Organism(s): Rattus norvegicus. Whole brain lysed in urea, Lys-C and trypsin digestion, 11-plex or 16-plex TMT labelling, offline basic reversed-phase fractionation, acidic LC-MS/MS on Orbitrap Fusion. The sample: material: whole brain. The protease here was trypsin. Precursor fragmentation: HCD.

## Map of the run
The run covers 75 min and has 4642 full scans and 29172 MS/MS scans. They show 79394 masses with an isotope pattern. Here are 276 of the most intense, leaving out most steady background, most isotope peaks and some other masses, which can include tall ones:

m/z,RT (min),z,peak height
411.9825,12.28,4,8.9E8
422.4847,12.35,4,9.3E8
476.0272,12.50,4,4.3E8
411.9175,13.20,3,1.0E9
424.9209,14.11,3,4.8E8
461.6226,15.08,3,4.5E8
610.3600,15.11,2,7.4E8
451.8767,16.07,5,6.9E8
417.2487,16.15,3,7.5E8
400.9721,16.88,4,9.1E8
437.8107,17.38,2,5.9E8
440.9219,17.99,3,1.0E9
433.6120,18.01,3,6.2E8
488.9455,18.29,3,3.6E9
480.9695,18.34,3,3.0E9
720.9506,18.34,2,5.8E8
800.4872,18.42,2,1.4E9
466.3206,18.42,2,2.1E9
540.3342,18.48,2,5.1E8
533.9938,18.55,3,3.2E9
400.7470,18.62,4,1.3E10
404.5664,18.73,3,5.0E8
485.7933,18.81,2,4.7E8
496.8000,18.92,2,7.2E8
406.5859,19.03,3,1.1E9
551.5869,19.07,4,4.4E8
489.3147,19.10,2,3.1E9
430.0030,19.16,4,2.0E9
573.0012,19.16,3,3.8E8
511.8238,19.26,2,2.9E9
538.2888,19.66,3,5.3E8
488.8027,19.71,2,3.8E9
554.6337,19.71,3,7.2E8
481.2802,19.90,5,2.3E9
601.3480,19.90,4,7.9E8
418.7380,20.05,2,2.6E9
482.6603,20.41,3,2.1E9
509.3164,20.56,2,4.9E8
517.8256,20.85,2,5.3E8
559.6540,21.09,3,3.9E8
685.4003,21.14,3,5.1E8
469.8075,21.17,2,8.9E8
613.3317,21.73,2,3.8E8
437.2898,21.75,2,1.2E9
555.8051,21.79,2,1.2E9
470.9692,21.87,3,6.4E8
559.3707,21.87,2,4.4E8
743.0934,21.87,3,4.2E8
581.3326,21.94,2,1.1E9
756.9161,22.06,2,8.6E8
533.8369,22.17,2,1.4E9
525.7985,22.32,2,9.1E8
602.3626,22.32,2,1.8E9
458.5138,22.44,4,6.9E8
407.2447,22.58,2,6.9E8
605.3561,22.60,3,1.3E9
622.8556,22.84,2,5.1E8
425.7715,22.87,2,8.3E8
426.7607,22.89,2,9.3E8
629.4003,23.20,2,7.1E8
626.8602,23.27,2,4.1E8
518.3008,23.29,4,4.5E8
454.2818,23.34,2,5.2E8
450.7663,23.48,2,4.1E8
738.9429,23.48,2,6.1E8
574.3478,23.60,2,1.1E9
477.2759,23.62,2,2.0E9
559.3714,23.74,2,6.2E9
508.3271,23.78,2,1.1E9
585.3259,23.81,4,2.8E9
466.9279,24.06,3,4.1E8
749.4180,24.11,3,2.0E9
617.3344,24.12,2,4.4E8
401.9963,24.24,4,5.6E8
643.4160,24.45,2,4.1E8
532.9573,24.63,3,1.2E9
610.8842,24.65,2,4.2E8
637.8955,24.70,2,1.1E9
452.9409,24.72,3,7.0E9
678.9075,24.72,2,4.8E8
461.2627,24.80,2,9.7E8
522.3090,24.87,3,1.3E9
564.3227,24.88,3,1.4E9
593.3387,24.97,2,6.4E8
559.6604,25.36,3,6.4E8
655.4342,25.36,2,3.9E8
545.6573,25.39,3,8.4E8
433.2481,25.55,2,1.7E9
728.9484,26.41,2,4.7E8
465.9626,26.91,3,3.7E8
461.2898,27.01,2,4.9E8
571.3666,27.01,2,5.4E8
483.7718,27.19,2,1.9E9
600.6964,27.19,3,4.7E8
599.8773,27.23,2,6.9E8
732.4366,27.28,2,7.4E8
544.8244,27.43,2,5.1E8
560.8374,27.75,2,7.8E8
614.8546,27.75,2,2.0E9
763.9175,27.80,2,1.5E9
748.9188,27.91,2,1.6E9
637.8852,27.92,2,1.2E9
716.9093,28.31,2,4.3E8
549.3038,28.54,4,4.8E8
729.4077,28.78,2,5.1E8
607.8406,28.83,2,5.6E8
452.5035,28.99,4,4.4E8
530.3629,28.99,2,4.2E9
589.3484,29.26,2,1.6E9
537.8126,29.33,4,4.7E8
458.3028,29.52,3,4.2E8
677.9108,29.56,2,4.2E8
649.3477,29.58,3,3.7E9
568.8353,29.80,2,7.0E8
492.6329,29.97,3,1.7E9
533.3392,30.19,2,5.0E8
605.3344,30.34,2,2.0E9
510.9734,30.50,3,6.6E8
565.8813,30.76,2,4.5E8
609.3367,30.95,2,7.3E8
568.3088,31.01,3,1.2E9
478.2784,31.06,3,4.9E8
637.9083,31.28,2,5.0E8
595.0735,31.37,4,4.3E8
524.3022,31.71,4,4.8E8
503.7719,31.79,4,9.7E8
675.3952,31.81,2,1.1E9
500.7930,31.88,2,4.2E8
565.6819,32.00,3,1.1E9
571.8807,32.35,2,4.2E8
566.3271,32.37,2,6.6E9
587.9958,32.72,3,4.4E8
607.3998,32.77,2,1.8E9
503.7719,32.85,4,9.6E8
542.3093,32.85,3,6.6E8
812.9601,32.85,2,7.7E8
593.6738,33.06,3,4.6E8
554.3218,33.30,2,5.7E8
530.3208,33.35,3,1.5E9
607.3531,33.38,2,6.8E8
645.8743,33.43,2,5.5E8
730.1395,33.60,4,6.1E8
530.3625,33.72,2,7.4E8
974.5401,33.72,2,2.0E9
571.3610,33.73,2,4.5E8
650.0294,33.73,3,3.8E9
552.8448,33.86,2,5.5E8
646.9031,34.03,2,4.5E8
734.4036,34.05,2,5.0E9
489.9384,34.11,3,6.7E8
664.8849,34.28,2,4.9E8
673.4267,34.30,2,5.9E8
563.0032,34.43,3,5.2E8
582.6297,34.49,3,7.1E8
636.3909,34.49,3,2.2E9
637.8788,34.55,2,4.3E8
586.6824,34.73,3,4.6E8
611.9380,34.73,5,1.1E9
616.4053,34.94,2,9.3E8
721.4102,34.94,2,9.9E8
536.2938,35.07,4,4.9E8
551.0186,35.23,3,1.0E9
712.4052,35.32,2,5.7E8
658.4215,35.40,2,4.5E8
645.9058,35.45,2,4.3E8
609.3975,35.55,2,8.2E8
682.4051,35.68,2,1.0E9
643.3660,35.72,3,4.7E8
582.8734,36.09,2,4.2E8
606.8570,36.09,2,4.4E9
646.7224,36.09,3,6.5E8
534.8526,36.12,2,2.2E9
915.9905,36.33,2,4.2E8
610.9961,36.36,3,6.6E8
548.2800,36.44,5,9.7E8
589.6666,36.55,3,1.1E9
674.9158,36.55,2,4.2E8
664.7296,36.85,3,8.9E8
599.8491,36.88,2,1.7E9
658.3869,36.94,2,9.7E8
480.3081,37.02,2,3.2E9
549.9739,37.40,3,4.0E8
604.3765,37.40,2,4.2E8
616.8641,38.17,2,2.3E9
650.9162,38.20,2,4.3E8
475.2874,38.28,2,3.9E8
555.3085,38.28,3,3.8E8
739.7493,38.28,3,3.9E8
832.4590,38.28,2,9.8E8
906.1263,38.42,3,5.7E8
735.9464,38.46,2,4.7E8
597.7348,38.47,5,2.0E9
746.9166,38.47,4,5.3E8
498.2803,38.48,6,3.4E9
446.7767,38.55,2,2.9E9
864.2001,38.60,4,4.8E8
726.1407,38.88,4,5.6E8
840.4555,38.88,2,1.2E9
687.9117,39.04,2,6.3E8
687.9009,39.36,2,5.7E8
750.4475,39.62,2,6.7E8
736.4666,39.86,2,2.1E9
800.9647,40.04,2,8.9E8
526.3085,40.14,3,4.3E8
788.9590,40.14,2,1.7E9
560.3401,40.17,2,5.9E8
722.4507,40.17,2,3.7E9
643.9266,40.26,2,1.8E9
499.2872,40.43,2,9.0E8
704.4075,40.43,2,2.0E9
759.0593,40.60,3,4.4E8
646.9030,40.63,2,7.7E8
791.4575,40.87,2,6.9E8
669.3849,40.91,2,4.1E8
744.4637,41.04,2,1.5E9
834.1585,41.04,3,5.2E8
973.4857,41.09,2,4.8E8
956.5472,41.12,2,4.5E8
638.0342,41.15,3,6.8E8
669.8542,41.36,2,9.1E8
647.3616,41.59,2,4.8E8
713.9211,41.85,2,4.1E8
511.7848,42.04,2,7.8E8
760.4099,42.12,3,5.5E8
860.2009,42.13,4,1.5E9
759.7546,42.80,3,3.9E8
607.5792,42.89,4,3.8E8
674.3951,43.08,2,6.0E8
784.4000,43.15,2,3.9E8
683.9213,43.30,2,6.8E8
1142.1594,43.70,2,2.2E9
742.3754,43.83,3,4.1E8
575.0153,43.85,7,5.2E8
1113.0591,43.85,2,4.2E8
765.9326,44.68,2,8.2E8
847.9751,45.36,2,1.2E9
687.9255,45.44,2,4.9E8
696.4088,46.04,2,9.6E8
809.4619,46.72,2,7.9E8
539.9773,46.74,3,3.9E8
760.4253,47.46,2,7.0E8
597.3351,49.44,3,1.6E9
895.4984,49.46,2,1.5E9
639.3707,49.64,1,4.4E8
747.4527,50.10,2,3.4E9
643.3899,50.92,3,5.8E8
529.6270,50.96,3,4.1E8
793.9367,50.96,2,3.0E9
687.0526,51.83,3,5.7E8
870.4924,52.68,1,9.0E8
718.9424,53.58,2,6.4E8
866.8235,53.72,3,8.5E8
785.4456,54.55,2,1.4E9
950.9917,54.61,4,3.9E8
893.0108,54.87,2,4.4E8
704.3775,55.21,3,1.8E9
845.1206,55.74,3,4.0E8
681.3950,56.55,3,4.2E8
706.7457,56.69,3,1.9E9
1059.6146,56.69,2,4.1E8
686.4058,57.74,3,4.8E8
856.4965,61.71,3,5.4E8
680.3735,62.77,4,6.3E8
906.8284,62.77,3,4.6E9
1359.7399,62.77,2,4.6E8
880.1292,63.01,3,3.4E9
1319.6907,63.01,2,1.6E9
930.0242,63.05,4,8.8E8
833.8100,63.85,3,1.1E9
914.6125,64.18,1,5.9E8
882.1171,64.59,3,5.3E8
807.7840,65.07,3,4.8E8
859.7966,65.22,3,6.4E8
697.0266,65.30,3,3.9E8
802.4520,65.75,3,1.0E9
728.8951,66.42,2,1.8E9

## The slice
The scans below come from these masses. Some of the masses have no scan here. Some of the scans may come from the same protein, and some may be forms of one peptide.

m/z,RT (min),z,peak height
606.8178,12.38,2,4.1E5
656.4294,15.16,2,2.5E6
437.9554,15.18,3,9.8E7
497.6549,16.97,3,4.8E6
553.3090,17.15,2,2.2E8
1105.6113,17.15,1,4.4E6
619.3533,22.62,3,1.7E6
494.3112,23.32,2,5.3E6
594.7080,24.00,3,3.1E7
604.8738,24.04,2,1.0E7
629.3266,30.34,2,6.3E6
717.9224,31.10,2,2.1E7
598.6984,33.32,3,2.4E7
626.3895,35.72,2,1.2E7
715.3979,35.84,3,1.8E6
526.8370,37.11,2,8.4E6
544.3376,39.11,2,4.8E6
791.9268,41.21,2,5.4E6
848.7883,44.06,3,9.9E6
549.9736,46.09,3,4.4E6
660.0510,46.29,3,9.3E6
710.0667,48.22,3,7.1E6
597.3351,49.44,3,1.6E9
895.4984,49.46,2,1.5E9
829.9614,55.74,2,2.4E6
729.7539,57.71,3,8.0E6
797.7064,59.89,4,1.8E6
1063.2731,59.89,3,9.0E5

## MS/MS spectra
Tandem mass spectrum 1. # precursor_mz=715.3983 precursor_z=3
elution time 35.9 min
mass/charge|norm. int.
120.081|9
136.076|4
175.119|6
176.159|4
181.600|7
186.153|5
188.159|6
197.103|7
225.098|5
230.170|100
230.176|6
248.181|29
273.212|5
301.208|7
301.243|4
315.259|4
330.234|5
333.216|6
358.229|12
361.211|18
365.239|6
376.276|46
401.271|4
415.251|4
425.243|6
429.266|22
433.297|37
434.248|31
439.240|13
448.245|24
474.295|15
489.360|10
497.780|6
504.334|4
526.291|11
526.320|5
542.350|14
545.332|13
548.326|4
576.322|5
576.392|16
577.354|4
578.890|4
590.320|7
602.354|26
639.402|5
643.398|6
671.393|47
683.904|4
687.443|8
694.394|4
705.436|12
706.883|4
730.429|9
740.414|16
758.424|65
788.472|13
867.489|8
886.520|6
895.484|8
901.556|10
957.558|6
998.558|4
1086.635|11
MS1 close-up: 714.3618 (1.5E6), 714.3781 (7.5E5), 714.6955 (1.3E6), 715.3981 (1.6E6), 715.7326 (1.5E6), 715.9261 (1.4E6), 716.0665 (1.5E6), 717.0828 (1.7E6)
Best match: (tmt)-AQLESHVGQLM(ox)ESLK(tmt) (very strong, 99%)
Annotation:
197.103  internal-SH-CO
225.098  internal-SH
230.170  cleaved tag
273.212  a1
301.208  b1
376.276  y1
401.271  a2
429.266  b2
439.240  b6-H2O++
448.245  b6++
489.360  y2
497.780  b7++
526.291  b8++
542.350  b3
576.392  y3
590.320  b9++
643.398  a4
671.393  b4
705.436  y4
730.429  a5
740.414  b5-H2O
758.424  b5
788.472  y5-CH4SO
867.489  a6
895.484  b6
901.556  y6-CH4SO
1086.635  y8-CH4SO

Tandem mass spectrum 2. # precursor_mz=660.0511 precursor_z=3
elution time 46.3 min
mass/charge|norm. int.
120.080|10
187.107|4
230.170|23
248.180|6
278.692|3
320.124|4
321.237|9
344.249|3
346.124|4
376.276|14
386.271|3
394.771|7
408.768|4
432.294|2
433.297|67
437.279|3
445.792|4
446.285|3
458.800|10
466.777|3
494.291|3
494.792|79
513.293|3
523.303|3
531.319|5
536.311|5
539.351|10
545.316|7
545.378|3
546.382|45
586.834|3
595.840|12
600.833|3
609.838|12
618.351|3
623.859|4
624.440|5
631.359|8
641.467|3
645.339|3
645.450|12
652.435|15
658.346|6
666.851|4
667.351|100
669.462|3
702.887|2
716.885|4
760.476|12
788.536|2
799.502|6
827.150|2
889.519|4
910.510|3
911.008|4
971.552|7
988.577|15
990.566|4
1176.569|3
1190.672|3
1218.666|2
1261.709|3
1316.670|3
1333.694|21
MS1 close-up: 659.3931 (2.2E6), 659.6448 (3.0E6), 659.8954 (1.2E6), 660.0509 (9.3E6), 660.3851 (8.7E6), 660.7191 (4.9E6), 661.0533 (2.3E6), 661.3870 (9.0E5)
Best match: (tmt)-RLGIFGDTEDVLGK(tmt) (very strong, 99%)
Annotation:
120.080  F immonium
230.170  cleaved tag
278.692  b3++
320.124  internal-FGD
346.124  internal-DTE
376.276  y1
386.271  b1
408.768  b5++
433.297  y2
437.279  b6++
494.792  b7++
536.311  b8-H2O++
539.351  b3-NH3
545.316  b8++
546.382  y3
600.833  b9-H2O++
609.838  b9++
641.467  a4
645.450  y4
652.435  b4-NH3
658.346  b10-H2O++
667.351  b10++
669.462  b4
702.887  y11-H2O++
716.885  b11++
760.476  y5
799.502  b5-NH3
889.519  y6
971.552  b7-NH3
988.577  b7
990.566  y7
1190.672  a9
1218.666  b9
1316.670  b10-NH3
1333.694  b10

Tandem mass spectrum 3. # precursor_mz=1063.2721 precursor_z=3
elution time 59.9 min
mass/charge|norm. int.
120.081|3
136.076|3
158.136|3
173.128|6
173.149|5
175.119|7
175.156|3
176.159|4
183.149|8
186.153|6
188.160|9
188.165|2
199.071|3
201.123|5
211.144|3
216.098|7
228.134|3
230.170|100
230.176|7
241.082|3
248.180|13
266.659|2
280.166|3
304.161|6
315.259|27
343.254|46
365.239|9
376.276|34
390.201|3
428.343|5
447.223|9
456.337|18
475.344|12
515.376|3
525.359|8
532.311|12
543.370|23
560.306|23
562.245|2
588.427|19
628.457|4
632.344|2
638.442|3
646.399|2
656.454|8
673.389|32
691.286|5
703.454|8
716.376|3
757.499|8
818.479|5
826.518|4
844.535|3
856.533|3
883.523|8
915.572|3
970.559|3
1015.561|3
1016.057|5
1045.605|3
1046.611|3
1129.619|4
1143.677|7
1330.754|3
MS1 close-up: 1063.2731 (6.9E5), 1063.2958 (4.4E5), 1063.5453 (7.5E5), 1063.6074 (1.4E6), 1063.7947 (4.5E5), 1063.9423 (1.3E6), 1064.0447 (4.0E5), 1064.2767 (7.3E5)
Best match: (tmt)-LISLTSALDENK(tmt)DGNINIDDLVK(tmt) (very strong, 99%)
Annotation:
173.128  internal-IS-CO
201.123  internal-IS
228.134  internal-NI
230.170  cleaved tag
315.259  a1
343.254  b1
376.276  y1
428.343  a2
456.337  b2
475.344  y2
515.376  a3
525.359  b3-H2O
543.370  b3
588.427  y3
628.457  a4
638.442  b4-H2O
656.454  b4
703.454  y4
716.376  internal-DENK(tmt)
757.499  b5
818.479  y5
826.518  b6-H2O
844.535  b6
915.572  b7
1015.561  b15++
1016.057  b15++ isotope
1045.605  y7
1046.611  y7 isotope
1143.677  b9

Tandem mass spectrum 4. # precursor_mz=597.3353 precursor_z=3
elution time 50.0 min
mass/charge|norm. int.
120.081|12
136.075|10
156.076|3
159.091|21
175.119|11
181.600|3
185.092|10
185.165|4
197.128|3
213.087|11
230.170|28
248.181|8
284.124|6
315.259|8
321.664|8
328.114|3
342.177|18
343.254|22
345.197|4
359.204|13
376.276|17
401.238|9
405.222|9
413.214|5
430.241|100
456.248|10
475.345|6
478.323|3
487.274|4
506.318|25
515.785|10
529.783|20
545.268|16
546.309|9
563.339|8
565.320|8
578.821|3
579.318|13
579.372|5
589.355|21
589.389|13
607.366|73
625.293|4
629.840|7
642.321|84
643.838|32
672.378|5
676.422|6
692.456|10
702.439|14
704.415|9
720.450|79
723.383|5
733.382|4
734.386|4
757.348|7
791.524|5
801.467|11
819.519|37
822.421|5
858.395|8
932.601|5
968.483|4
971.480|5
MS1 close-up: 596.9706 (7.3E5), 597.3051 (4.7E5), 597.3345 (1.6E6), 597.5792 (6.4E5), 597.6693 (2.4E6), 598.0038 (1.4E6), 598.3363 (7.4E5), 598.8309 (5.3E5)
Best match: (tmt)-LYTLVLTDPDAPSR (very strong, 99%)
Annotation:
136.075  Y immonium
175.119  y1
185.092  internal-PS
213.087  internal-DP
230.170  cleaved tag
284.124  internal-PDA
315.259  a1
321.664  y6++
328.114  internal-DPD
342.177  y3-NH3
343.254  b1
359.204  y3
413.214  y4-NH3
430.241  y4
478.323  a2
506.318  b2
545.268  y5
579.372  a3
589.355  b3-H2O
607.366  b3
625.293  y6-NH3
642.321  y6
692.456  a4
702.439  b4-H2O
720.450  b4
757.348  y7
791.524  a5
819.519  b5
858.395  y8
932.601  b6
971.480  y9

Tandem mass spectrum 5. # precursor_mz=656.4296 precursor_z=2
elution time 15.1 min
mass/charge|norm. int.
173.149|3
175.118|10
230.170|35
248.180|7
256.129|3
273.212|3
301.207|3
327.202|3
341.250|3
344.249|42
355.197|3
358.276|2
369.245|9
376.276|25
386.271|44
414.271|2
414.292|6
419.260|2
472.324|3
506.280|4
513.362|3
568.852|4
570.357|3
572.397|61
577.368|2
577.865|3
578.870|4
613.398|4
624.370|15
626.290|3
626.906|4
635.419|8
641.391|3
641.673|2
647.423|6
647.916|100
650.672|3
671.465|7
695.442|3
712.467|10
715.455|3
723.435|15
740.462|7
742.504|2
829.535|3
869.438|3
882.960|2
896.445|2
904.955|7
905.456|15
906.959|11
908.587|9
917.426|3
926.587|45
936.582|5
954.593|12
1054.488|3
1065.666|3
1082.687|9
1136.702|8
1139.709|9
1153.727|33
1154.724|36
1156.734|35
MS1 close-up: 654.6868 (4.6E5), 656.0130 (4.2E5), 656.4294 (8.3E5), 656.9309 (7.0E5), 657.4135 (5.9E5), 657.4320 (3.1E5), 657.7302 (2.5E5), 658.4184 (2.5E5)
Best match: (tmt)-RPSAVPVK(tmt) (very strong, 99%)
Annotation:
230.170  cleaved tag
256.129  internal-PSA
355.197  internal-PSAV
358.276  a1
376.276  y1
386.271  b1
419.260  b6++
570.357  b3
572.397  y3
613.398  a4
624.370  b4-NH3
641.391  b4
647.423  prec-H2O++
647.916  prec-NH3++
671.465  y4
712.467  a5
723.435  b5-NH3
740.462  b5
742.504  y5
829.535  y6
908.587  a7
926.587  y7
936.582  b7

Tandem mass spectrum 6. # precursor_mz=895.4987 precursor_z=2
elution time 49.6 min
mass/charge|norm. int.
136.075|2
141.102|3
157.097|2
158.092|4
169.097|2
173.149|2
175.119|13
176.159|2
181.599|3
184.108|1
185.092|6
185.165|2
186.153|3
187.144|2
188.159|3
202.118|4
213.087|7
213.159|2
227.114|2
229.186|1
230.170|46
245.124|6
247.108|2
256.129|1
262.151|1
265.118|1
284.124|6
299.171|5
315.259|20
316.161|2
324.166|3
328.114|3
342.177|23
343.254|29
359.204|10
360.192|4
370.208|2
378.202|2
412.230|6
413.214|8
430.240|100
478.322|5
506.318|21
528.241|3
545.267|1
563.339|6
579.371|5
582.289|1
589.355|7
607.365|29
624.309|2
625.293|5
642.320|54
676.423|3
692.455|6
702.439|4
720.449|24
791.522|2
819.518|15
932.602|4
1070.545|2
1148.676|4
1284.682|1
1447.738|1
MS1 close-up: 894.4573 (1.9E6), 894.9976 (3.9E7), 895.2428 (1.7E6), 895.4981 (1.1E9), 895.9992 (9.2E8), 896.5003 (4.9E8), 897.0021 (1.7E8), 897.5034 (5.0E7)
The same neutral mass as scan 4, at another charge and at about the same time. Shared peaks include scan 4's b4, b5, b6, y1, y3, y4, y5 and y6.
Best match: (tmt)-LYTLVLTDPDAPSR (very strong, 99%)
Annotation:
136.075  Y immonium
141.102  internal-AP-CO
157.097  internal-PS-CO
158.092  y1-NH3
169.097  internal-AP
175.119  y1
185.092  internal-PS
185.165  internal-LV-CO
213.087  internal-DP
213.159  internal-LV
230.170  cleaved tag
245.124  y2-NH3
247.108  internal-YT-H2O
256.129  internal-APS
262.151  y2
265.118  internal-YT
284.124  internal-PDA
315.259  a1
328.114  internal-DPD
342.177  y3-NH3
343.254  b1
359.204  y3
360.192  internal-YTL-H2O
378.202  internal-YTL
412.230  y4-H2O
413.214  y4-NH3
430.240  y4
478.322  a2
506.318  b2
528.241  y5-NH3
545.267  y5
579.371  a3
589.355  b3-H2O
607.365  b3
624.309  y6-H2O
625.293  y6-NH3
642.320  y6
692.455  a4
702.439  b4-H2O
720.449  b4
791.522  a5
819.518  b5
932.602  b6
1070.545  y10
1148.676  b8
1284.682  y12
1447.738  y13

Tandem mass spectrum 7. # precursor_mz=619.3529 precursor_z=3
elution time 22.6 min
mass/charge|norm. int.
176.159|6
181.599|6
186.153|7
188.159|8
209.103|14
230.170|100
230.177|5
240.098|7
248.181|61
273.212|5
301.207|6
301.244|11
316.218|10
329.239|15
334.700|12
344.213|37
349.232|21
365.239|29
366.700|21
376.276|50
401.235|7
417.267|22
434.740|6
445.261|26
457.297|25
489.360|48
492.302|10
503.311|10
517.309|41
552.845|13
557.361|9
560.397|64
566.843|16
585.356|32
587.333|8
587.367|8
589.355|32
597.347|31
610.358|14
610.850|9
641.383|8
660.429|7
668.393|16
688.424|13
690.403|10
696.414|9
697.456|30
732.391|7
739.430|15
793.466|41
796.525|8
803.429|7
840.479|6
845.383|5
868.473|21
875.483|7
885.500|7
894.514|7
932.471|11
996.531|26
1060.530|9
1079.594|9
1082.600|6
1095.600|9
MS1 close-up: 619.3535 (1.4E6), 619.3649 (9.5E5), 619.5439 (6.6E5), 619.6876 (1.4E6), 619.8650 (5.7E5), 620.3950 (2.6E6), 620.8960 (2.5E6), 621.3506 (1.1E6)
Best match: (tmt)-VQQM(ox)AEQVHALK(tmt) (very strong, 99%)
Annotation:
230.170  cleaved tag
301.244  a1
329.239  b1
349.232  y4++
376.276  y1
457.297  b2
489.360  y2
557.361  a3
560.397  y3
585.356  b3
668.393  b4-CH4SO
697.456  y4
732.391  b4
739.430  b5-CH4SO
796.525  y5
803.429  b5
868.473  b6-CH4SO
932.471  b6
996.531  b7-CH4SO
1060.530  b7
1095.600  b8-CH4SO

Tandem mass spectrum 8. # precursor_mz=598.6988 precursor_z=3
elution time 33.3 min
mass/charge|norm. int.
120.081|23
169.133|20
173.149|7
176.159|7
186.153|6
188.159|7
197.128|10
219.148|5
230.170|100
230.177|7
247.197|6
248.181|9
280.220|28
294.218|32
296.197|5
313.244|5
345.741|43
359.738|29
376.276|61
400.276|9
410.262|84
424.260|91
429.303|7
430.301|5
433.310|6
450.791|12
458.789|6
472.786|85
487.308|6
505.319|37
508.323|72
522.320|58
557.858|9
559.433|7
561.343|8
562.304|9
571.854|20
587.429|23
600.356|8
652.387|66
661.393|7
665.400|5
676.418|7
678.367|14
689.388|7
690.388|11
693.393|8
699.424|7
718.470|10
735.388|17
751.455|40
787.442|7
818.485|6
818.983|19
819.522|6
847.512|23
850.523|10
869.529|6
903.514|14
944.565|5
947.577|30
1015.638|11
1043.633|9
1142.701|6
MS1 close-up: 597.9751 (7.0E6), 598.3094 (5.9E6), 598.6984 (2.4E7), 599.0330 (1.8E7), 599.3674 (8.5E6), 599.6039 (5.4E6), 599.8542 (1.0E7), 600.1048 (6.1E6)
Best match: (tmt)-K(tmt)MEPVVFEK(tmt) (very strong, 99%)
Annotation:
120.081  F immonium
169.133  internal-PV-CO
197.128  internal-PV
230.170  cleaved tag
294.218  b1++
296.197  internal-PVV
359.738  b2++
376.276  y1
424.260  b3++
472.786  b4++
487.308  y2-H2O
505.319  y2
522.320  b5++
559.433  a1
571.854  b6++
587.429  b1
652.387  y3
718.470  b2
751.455  y4
819.522  a3
847.512  b3
850.523  y5
944.565  b4
947.577  y6
1015.638  a5
1043.633  b5
1142.701  b6

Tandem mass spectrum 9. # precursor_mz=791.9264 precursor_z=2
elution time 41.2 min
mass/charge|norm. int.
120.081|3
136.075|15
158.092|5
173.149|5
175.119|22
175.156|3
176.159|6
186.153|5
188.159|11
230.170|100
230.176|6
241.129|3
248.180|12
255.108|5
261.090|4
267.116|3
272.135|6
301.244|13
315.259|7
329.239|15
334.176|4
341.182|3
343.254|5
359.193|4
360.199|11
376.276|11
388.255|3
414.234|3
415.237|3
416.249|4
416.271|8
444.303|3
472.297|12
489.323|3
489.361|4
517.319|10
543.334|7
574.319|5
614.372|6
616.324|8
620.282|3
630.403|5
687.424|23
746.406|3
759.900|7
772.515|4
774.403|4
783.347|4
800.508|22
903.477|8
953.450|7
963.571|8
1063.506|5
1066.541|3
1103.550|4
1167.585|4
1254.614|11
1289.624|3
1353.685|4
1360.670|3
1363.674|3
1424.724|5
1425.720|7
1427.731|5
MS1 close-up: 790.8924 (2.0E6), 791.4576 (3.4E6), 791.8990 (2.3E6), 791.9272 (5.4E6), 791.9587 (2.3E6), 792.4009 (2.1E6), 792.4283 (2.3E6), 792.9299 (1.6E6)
Best match: (tmt)-VSTLGLYMEANR (very strong, 99%)
Annotation:
136.075  Y immonium
158.092  y1-NH3
175.119  y1
230.170  cleaved tag
272.135  y2-NH3
301.244  a1
329.239  b1
334.176  internal-GLY
359.193  internal-STLG
360.199  y3
416.271  b2
489.323  a3
517.319  b3
620.282  y5
630.403  b4
687.424  b5
772.515  a6
783.347  y6
800.508  b6
953.450  y8
963.571  b7
1066.541  y9
1167.585  y10
1254.614  y11

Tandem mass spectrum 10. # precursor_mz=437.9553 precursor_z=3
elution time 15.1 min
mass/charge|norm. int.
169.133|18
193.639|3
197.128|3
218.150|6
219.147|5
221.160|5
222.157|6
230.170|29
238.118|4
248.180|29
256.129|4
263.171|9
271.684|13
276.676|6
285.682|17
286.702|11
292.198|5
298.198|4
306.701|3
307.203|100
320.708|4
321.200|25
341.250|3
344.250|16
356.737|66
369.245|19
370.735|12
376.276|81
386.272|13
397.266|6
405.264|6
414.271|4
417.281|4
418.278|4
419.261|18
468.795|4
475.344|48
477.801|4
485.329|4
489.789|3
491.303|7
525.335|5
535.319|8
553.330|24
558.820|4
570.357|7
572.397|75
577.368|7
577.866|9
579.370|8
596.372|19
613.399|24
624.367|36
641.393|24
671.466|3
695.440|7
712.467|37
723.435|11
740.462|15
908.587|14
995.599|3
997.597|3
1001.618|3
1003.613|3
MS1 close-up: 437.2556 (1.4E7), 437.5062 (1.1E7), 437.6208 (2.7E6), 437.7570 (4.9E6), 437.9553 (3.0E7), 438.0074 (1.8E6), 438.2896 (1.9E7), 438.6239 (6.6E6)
Same neutral mass as scan 5, in a different charge state and at about the same time. The peaks in common include scan 5's b1, b3, b4, b5, b6++, y1, y3 and y4.
Best match: (tmt)-RPSAVPVK(tmt) (very strong, 99%)
Annotation:
169.133  internal-VP-CO
193.639  b1++
197.128  internal-VP
230.170  cleaved tag
238.118  internal-PSA-H2O
256.129  internal-PSA
276.676  b3-H2O++
285.682  b3++
286.702  y3++
321.200  b4++
370.735  b5++
376.276  y1
386.272  b1
419.261  b6++
468.795  b7++
475.344  y2
553.330  b3-NH3
570.357  b3
572.397  y3
613.399  a4
624.367  b4-NH3
641.393  b4
671.466  y4
712.467  a5
723.435  b5-NH3
740.462  b5

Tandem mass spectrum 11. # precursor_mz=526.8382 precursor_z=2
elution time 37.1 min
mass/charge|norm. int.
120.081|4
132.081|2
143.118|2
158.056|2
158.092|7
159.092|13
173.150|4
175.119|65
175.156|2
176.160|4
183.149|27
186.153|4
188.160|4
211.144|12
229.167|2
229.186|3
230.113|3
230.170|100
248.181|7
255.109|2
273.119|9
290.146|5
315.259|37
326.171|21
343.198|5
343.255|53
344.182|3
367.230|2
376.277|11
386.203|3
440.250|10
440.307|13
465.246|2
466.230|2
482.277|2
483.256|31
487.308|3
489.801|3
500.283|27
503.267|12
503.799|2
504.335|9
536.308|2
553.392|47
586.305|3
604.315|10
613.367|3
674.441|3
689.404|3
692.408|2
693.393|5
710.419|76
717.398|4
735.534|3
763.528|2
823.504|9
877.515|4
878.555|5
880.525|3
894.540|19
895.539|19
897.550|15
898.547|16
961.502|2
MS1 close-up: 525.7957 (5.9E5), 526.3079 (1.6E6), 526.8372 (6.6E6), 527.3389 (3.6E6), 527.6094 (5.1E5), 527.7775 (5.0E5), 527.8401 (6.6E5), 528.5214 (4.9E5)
Best match: (tmt)-LPIPIDR (moderate, 80%)
Annotation:
158.092  y1-NH3
175.119  y1
183.149  internal-PI-CO
211.144  internal-PI
230.170  cleaved tag
273.119  y2-NH3
290.146  y2
315.259  a1
326.171  internal-PID
343.255  b1
386.203  y3-NH3
440.307  b2
482.277  y4-H2O
483.256  y4-NH3
500.283  y4
536.308  internal-PIPID
553.392  b3
613.367  y5
692.408  y6-H2O
693.393  y6-NH3
710.419  y6
735.534  a5
763.528  b5
878.555  b6

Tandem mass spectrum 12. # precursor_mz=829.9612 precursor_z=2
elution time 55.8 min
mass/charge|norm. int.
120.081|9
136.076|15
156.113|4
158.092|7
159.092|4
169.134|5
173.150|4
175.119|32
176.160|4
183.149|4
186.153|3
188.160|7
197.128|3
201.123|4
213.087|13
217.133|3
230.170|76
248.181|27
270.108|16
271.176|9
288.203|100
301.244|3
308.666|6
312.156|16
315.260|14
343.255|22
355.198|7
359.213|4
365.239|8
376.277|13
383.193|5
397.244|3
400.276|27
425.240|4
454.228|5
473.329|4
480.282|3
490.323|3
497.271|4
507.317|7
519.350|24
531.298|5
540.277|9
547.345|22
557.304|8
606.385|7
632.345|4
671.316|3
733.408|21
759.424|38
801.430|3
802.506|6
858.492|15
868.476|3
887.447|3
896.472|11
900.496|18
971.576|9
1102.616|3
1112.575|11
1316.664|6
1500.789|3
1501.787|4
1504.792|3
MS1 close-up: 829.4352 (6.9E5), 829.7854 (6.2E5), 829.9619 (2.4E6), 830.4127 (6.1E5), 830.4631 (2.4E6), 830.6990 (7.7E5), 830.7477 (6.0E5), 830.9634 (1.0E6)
Best match: (tmt)-LGFPDVIMPGDIR (very strong, 99%)
Annotation:
120.081  F immonium
158.092  y1-NH3
175.119  y1
213.087  internal-PD
230.170  cleaved tag
270.108  internal-PGD
271.176  y2-NH3
288.203  y2
312.156  internal-PDV
315.260  a1
343.255  b1
383.193  internal-PGDI
400.276  b2
425.240  internal-PDVI
519.350  a3
540.277  y5-NH3
547.345  b3
557.304  y5
671.316  y6-NH3
759.424  b5
801.430  y7
858.492  b6
900.496  y8
971.576  b7
1102.616  b8
1112.575  y10
1316.664  y12

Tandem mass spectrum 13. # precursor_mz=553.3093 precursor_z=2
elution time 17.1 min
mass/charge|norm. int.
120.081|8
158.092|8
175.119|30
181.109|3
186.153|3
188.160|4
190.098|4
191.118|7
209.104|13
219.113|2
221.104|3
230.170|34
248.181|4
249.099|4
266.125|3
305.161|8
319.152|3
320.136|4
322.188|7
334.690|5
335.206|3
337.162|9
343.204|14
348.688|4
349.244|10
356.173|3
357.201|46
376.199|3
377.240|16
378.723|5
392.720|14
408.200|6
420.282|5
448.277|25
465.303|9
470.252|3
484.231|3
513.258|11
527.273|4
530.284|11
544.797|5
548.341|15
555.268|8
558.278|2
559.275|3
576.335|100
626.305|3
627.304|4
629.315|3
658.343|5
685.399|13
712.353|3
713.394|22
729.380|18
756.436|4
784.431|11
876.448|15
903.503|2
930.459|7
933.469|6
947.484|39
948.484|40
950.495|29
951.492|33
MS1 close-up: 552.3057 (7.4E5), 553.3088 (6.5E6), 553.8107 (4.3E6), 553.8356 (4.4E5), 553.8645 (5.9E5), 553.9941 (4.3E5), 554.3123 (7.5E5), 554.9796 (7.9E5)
Best match: (tmt)-FAQHAFR (very strong, 98%)
Annotation:
120.081  F immonium
158.092  y1-NH3
175.119  y1
181.109  internal-HA-CO
191.118  internal-AF-CO
209.104  internal-HA
219.113  internal-AF
230.170  cleaved tag
266.125  internal-QH
305.161  y2-NH3
322.188  y2
337.162  internal-AQH
348.688  b4-NH3++
349.244  a1
356.173  internal-HAF
357.201  b4++
376.199  y3-NH3
377.240  b1
392.720  b5++
408.200  internal-AQHA
420.282  a2
448.277  b2
484.231  internal-QHAF
513.258  y4-NH3
530.284  y4
544.797  prec-NH3++
548.341  a3
576.335  b3
658.343  y5
685.399  a4
712.353  y6-NH3
713.394  b4
729.380  y6
756.436  a5
784.431  b5

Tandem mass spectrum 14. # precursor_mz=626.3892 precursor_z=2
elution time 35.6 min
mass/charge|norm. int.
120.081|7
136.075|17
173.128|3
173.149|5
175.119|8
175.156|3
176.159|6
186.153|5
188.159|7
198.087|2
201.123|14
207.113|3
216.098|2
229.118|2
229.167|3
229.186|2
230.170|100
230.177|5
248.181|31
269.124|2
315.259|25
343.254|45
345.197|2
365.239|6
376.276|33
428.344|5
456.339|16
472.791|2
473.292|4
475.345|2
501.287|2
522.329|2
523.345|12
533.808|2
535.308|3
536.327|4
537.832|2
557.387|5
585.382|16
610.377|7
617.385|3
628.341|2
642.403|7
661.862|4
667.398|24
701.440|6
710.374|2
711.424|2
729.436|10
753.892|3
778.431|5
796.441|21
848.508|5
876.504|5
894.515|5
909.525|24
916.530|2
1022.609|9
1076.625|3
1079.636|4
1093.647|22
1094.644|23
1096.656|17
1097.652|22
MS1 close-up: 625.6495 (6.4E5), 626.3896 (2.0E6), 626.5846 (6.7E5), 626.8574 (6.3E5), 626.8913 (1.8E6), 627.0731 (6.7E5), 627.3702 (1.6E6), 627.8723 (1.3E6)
Best match: (tmt)-LIEGSFK(tmt) (very strong, 99%)
Annotation:
120.081  F immonium
230.170  cleaved tag
315.259  a1
343.254  b1
376.276  y1
428.344  a2
456.339  b2
523.345  y2
557.387  a3
585.382  b3
610.377  y3
617.385  prec-H2O++
642.403  b4
667.398  y4
701.440  a5
711.424  b5-H2O
729.436  b5
778.431  y5-H2O
796.441  y5
848.508  a6
876.504  b6
909.525  y6

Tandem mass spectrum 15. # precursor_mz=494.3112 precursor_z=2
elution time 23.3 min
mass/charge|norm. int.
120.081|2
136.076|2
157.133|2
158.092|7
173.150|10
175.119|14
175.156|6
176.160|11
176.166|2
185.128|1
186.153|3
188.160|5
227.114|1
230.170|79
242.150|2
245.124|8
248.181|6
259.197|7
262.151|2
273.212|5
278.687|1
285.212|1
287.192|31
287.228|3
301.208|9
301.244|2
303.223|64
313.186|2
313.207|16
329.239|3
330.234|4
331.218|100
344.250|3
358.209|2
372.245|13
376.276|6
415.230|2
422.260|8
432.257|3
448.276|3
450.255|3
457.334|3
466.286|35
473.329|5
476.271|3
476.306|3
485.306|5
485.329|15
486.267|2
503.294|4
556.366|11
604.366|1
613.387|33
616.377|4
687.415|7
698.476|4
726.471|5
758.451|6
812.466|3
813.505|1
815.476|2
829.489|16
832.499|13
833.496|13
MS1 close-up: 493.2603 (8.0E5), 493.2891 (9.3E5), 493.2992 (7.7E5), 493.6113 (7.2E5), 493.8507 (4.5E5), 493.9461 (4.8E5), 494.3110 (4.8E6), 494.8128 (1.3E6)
Best match: (tmt)-AALAGLSR (very strong, 99%)
Annotation:
158.092  y1-NH3
175.119  y1
230.170  cleaved tag
242.150  internal-LAG
245.124  y2-NH3
262.151  y2
273.212  a1
301.208  b1
313.186  internal-ALAG
344.250  a2
358.209  y3-NH3
372.245  b2
415.230  y4-NH3
432.257  y4
457.334  a3
485.306  prec-H2O++
485.329  b3
486.267  y5-NH3
503.294  y5
556.366  b4
613.387  b5
616.377  y6
687.415  y7
698.476  a6
726.471  b6
813.505  b7

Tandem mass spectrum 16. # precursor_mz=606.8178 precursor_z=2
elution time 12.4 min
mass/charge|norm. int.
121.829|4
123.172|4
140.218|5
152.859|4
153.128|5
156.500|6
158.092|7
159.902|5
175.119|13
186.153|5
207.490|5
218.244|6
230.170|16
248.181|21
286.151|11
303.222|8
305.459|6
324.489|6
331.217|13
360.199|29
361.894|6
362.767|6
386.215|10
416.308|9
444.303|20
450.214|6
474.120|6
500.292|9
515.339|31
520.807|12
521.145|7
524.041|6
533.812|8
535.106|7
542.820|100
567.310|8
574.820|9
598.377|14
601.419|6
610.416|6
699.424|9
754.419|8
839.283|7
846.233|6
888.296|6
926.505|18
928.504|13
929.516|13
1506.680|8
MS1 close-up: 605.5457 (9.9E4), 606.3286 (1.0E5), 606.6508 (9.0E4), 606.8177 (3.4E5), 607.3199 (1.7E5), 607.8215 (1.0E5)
Best match: (tmt)-TLAM(ox)TM(ox)QR (very strong, 98%)
Annotation:
158.092  y1-NH3
175.119  y1
230.170  cleaved tag
286.151  y2-NH3
303.222  a1
331.217  b1
386.215  y3-CH4SO
416.308  a2
444.303  b2
450.214  y3
515.339  b3
574.820  prec-CH4SO++
598.377  b4-CH4SO
699.424  b5-CH4SO

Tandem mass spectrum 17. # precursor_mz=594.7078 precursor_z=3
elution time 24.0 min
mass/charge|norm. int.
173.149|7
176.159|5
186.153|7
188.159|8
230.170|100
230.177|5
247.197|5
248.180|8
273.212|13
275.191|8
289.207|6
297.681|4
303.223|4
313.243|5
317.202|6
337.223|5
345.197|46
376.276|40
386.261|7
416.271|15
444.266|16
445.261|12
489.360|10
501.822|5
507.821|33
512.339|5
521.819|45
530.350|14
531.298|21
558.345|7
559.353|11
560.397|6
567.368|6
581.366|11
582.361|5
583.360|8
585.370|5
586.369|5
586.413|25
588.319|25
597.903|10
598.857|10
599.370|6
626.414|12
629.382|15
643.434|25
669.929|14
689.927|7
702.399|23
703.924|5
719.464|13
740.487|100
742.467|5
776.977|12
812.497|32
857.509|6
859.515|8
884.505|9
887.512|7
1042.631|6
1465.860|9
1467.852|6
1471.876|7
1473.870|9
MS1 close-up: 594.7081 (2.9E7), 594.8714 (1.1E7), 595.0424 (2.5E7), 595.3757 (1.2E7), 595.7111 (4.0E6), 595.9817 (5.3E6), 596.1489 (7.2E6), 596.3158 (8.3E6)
Best match: (tmt)-DVSGPK(tmt)PGPLK(tmt) (very strong, 99%)
Annotation:
230.170  cleaved tag
317.202  a1
345.197  b1
376.276  y1
416.271  a2
444.266  b2
489.360  y2
512.339  internal-GPK(tmt)
521.819  b6++
531.298  b3
586.413  y3
588.319  b4
597.903  y7++
598.857  b8++
599.370  internal-SGPK(tmt)
626.414  y8++
643.434  y4
669.929  y9++
703.924  b10++
719.464  y10++
740.487  y5
1042.631  b6

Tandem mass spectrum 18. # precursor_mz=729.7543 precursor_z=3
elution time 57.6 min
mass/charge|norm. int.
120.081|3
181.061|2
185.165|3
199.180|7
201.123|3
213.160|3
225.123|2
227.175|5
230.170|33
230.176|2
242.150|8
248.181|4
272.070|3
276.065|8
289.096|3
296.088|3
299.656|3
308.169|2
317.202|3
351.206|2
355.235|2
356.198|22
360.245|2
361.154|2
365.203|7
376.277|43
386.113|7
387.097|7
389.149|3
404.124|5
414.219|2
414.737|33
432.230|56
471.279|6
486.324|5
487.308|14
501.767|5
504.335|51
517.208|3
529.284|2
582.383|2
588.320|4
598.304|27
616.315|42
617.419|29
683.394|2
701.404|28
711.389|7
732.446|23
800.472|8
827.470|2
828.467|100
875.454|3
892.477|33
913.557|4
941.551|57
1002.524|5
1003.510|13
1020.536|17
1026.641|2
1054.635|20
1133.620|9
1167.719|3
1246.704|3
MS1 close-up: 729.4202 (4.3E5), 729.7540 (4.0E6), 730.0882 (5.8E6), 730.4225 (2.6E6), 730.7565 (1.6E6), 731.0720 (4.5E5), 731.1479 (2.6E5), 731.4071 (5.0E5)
Best match: (tmt)-SDPSIVLLLQC(cam)DIQK(tmt) (very strong, 99%)
Annotation:
185.165  internal-IV-CO
199.180  internal-LL-CO
201.123  internal-SI
213.160  internal-IV
227.175  internal-LL
230.170  cleaved tag
242.150  internal-LQ
276.065  internal-C(cam)D
289.096  internal-QC(cam)
317.202  b1
355.235  internal-LLQ
376.277  y1
389.149  internal-C(cam)DI
404.124  internal-QC(cam)D
414.219  b2-H2O
432.230  b2
486.324  y2-H2O
487.308  y2-NH3
501.767  y6-H2O++
504.335  y2
517.208  internal-LQC(cam)D
529.284  b3
588.320  a4
598.304  b4-H2O
616.315  b4
617.419  y3
711.389  b5-H2O
732.446  y4
800.472  a6
828.467  b6
875.454  y5-NH3
892.477  y5
913.557  a7
941.551  b7
1002.524  y6-H2O
1003.510  y6-NH3
1020.536  y6
1026.641  a8
1054.635  b8
1133.620  y7
1167.719  b9
1246.704  y8

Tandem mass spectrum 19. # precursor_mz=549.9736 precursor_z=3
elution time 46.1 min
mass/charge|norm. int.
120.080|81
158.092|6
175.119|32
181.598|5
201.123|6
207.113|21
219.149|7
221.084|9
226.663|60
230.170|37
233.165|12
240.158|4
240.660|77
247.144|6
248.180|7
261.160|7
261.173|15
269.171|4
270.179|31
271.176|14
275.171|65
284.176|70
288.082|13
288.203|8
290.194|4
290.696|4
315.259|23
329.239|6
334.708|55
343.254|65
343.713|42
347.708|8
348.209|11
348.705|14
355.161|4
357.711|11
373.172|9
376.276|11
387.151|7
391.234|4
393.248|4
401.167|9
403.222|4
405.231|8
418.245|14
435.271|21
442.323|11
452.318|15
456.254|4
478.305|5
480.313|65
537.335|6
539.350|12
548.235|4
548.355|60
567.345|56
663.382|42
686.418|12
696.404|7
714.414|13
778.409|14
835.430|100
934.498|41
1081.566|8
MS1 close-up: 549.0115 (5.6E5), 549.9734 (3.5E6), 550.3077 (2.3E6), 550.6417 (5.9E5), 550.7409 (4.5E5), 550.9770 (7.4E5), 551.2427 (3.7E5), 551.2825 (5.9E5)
Best match: (tmt)-LHSFVGDDIFLR (very strong, 99%)
Annotation:
120.080  F immonium
158.092  y1-NH3
175.119  y1
219.149  internal-FV-CO
230.170  cleaved tag
233.165  internal-IF-CO
240.660  b2++
247.144  internal-FV
261.160  internal-IF
271.176  y2-NH3
275.171  b3-H2O++
284.176  b3++
288.082  internal-GDD
288.203  y2
315.259  a1
343.254  b1
348.705  b4-H2O++
357.711  b4++
387.151  internal-VGDD
401.167  internal-GDDI
418.245  y3-NH3
435.271  y3
452.318  a2
480.313  b2
539.350  a3
548.355  y4
567.345  b3
663.382  y5
686.418  a4
696.404  b4-H2O
714.414  b4
778.409  y6
835.430  y7
934.498  y8
1081.566  y9

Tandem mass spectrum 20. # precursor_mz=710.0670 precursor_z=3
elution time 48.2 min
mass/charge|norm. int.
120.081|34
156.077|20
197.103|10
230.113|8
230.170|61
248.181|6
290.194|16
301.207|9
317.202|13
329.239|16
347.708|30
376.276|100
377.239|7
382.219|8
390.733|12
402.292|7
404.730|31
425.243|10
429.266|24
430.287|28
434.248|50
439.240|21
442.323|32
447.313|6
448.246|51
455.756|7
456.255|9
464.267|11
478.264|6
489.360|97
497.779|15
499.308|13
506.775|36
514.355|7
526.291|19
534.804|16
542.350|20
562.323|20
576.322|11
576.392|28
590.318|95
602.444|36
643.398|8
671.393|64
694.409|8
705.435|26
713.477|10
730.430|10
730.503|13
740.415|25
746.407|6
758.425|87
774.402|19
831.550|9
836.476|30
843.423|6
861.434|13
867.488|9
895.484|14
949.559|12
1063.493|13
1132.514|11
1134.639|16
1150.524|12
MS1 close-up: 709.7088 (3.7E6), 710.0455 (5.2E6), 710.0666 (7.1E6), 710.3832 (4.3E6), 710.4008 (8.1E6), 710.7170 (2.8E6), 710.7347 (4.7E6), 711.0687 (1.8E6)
Against scan 1, the neutral mass is about 15.99 Da lighter. Shared peaks include that scan's b6++, b7++, b8++, b9++, y1, y2, y3 and y4.
Best match: (tmt)-AQLESHVGQLMESLK(tmt) (very strong, 99%)
Annotation:
230.170  cleaved tag
301.207  b1
376.276  y1
429.266  b2
439.240  b6-H2O++
448.246  b6++
489.360  y2
497.779  b7++
514.355  a3
526.291  b8++
542.350  b3
576.392  y3
590.318  b9++
643.398  a4
671.393  b4
705.435  y4
730.430  a5
740.415  b5-H2O
758.425  b5
836.476  y5
867.488  a6
895.484  b6
949.559  y6
1134.639  y8

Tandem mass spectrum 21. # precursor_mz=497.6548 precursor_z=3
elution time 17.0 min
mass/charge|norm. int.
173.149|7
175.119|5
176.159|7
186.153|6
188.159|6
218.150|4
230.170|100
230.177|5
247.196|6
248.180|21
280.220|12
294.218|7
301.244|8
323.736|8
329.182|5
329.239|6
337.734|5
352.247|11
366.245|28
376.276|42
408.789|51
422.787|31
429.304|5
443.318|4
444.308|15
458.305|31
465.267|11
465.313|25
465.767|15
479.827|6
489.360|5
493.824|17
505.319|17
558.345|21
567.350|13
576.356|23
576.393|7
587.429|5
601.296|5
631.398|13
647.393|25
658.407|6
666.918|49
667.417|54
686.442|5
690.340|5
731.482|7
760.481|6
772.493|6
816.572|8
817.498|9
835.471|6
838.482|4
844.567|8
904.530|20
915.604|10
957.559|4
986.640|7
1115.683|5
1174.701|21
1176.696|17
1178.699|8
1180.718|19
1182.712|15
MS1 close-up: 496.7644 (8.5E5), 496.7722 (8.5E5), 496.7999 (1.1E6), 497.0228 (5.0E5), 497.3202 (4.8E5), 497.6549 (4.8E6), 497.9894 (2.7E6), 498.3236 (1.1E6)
Best match: (tmt)-K(tmt)SGLAAEK(tmt) (very strong, 99%)
Annotation:
230.170  cleaved tag
294.218  b1++
329.182  internal-SGLA
337.734  b2++
366.245  b3++
376.276  y1
422.787  b4++
458.305  b5++
493.824  b6++
505.319  y2
558.345  b7++
576.356  y3
587.429  b1
647.393  y4
731.482  b3
760.481  y5
816.572  a4
817.498  y6
844.567  b4
904.530  y7
915.604  b5
986.640  b6
1115.683  b7

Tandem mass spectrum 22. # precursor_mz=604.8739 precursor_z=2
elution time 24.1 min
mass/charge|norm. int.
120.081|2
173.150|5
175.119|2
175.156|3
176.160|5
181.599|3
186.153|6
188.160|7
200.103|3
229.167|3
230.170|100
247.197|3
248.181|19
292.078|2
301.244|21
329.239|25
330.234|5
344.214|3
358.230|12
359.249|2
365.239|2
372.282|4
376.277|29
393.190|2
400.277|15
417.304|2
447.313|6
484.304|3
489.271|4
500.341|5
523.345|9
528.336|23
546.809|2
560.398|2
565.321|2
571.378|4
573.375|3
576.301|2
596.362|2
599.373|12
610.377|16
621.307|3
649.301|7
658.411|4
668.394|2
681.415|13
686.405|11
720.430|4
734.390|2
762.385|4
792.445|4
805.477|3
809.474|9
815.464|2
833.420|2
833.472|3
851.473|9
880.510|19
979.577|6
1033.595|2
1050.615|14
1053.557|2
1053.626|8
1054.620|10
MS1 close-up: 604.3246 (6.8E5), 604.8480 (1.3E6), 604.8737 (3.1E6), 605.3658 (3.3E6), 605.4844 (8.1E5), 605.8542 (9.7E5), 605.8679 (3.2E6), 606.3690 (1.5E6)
Best match: (tmt)-VAQASFK(tmt) (very strong, 99%)
Annotation:
120.081  F immonium
200.103  internal-AQ
230.170  cleaved tag
301.244  a1
329.239  b1
359.249  y1-NH3
372.282  a2
376.277  y1
400.277  b2
500.341  a3
523.345  y2
528.336  b3
571.378  a4
596.362  prec-NH3++
599.373  b4
610.377  y3
658.411  a5
668.394  b5-H2O
681.415  y4
686.405  b5
792.445  y5-NH3
805.477  a6
809.474  y5
815.464  b6-H2O
833.472  b6
880.510  y6

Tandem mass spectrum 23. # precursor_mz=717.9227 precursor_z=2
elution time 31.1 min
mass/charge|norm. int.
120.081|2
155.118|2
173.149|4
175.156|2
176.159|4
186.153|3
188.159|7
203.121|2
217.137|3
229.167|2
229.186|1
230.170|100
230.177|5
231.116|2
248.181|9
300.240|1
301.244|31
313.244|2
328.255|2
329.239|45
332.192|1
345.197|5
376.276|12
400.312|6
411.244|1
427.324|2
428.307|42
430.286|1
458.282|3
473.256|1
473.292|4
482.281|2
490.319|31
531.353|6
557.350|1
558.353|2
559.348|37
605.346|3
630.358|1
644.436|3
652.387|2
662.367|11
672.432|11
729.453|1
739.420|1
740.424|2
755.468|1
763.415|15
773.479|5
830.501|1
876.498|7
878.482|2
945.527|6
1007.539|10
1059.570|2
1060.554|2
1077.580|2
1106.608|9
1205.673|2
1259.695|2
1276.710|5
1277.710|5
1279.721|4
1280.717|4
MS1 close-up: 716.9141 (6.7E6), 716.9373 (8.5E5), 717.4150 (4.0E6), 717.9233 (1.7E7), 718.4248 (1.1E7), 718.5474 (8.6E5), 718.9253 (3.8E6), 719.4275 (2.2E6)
Best match: (tmt)-VVMITGDNK(tmt) (very strong, 99%)
Annotation:
203.121  internal-VM-CO
230.170  cleaved tag
231.116  internal-VM
301.244  a1
329.239  b1
376.276  y1
400.312  a2
428.307  b2
473.292  y2-NH3
490.319  y2
531.353  a3
559.348  b3
605.346  y3
644.436  a4
662.367  y4
672.432  b4
755.468  b5-H2O
763.415  y5
773.479  b5
830.501  b6
876.498  y6
945.527  b7
1007.539  y7
1059.570  b8
1106.608  y8

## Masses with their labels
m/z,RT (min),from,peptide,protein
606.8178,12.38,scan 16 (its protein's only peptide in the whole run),(tmt)-TLAM(ox)TM(ox)QR,Phactr1 (rests on one peptide)
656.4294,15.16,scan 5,(tmt)-RPSAVPVK(tmt),Ckap5
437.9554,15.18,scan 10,(tmt)-RPSAVPVK(tmt),Ckap5
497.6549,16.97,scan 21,(tmt)-K(tmt)SGLAAEK(tmt),Ckap5
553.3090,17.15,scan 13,(tmt)-FAQHAFR,Vsnl1 (or a close relative)
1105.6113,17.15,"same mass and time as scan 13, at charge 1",(tmt)-FAQHAFR,Vsnl1 (or a close relative)
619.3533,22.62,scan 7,(tmt)-VQQM(ox)AEQVHALK(tmt),Golga2
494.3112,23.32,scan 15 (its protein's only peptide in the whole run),(tmt)-AALAGLSR,Ighmbp2 (rests on one peptide)
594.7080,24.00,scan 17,(tmt)-DVSGPK(tmt)PGPLK(tmt),Ckap5
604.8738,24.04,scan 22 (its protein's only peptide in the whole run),(tmt)-VAQASFK(tmt),Hmgcll1 (rests on one peptide)
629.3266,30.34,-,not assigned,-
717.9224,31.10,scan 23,(tmt)-VVMITGDNK(tmt),Atp2a3
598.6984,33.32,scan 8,(tmt)-K(tmt)MEPVVFEK(tmt),Smap2
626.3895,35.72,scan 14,(tmt)-LIEGSFK(tmt),Vcan
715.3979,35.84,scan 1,(tmt)-AQLESHVGQLM(ox)ESLK(tmt),Golga2
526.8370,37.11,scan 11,(tmt)-LPIPIDR (uncertain),"Dock3, if the peptide is right"
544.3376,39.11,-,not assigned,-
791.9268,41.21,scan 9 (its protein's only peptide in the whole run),(tmt)-VSTLGLYMEANR,Eif2b3 (rests on one peptide)
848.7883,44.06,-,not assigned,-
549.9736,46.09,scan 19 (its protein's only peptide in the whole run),(tmt)-LHSFVGDDIFLR,Pygl (rests on one peptide)
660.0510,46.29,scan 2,(tmt)-RLGIFGDTEDVLGK(tmt),Atp2a3
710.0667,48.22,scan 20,(tmt)-AQLESHVGQLMESLK(tmt),Golga2
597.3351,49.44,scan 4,(tmt)-LYTLVLTDPDAPSR,Pebp1
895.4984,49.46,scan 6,(tmt)-LYTLVLTDPDAPSR,Pebp1
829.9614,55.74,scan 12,(tmt)-LGFPDVIMPGDIR,Dock3
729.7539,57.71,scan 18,(tmt)-SDPSIVLLLQC(cam)DIQK(tmt),Vsnl1
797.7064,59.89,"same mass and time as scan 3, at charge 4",(tmt)-LISLTSALDENK(tmt)DGNINIDDLVK(tmt),Letm1
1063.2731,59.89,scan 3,(tmt)-LISLTSALDENK(tmt)DGNINIDDLVK(tmt),Letm1

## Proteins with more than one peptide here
- Scans 1, 7 and 20: 2 peptides of RCG45495, isoform CRA_a (Golga2, A6JU51). These scans cover residues 408-422 and 446-457 of its 1055 residues.
- Scans 2 and 23: 2 peptides of Sarcoplasmic/endoplasmic reticulum calcium ATPase 3 (Atp2a3, P18596). These scans cover residues 621-629 and 638-651 of its 999 residues.
- Scans 5, 10, 17 and 21: 3 peptides of Cytoskeleton-associated protein 5 (Ckap5, A0A8I6ALB1). These scans cover residues 504-511, 534-544 and 1426-1433 of its 2040 residues.
- Scans 13 and 18: 2 peptides of Visinin-like protein 1 (Vsnl1, P62762). These scans cover residues 64-70 and 177-191 of its 191 residues. 1 of the peptides could also come from a close relative.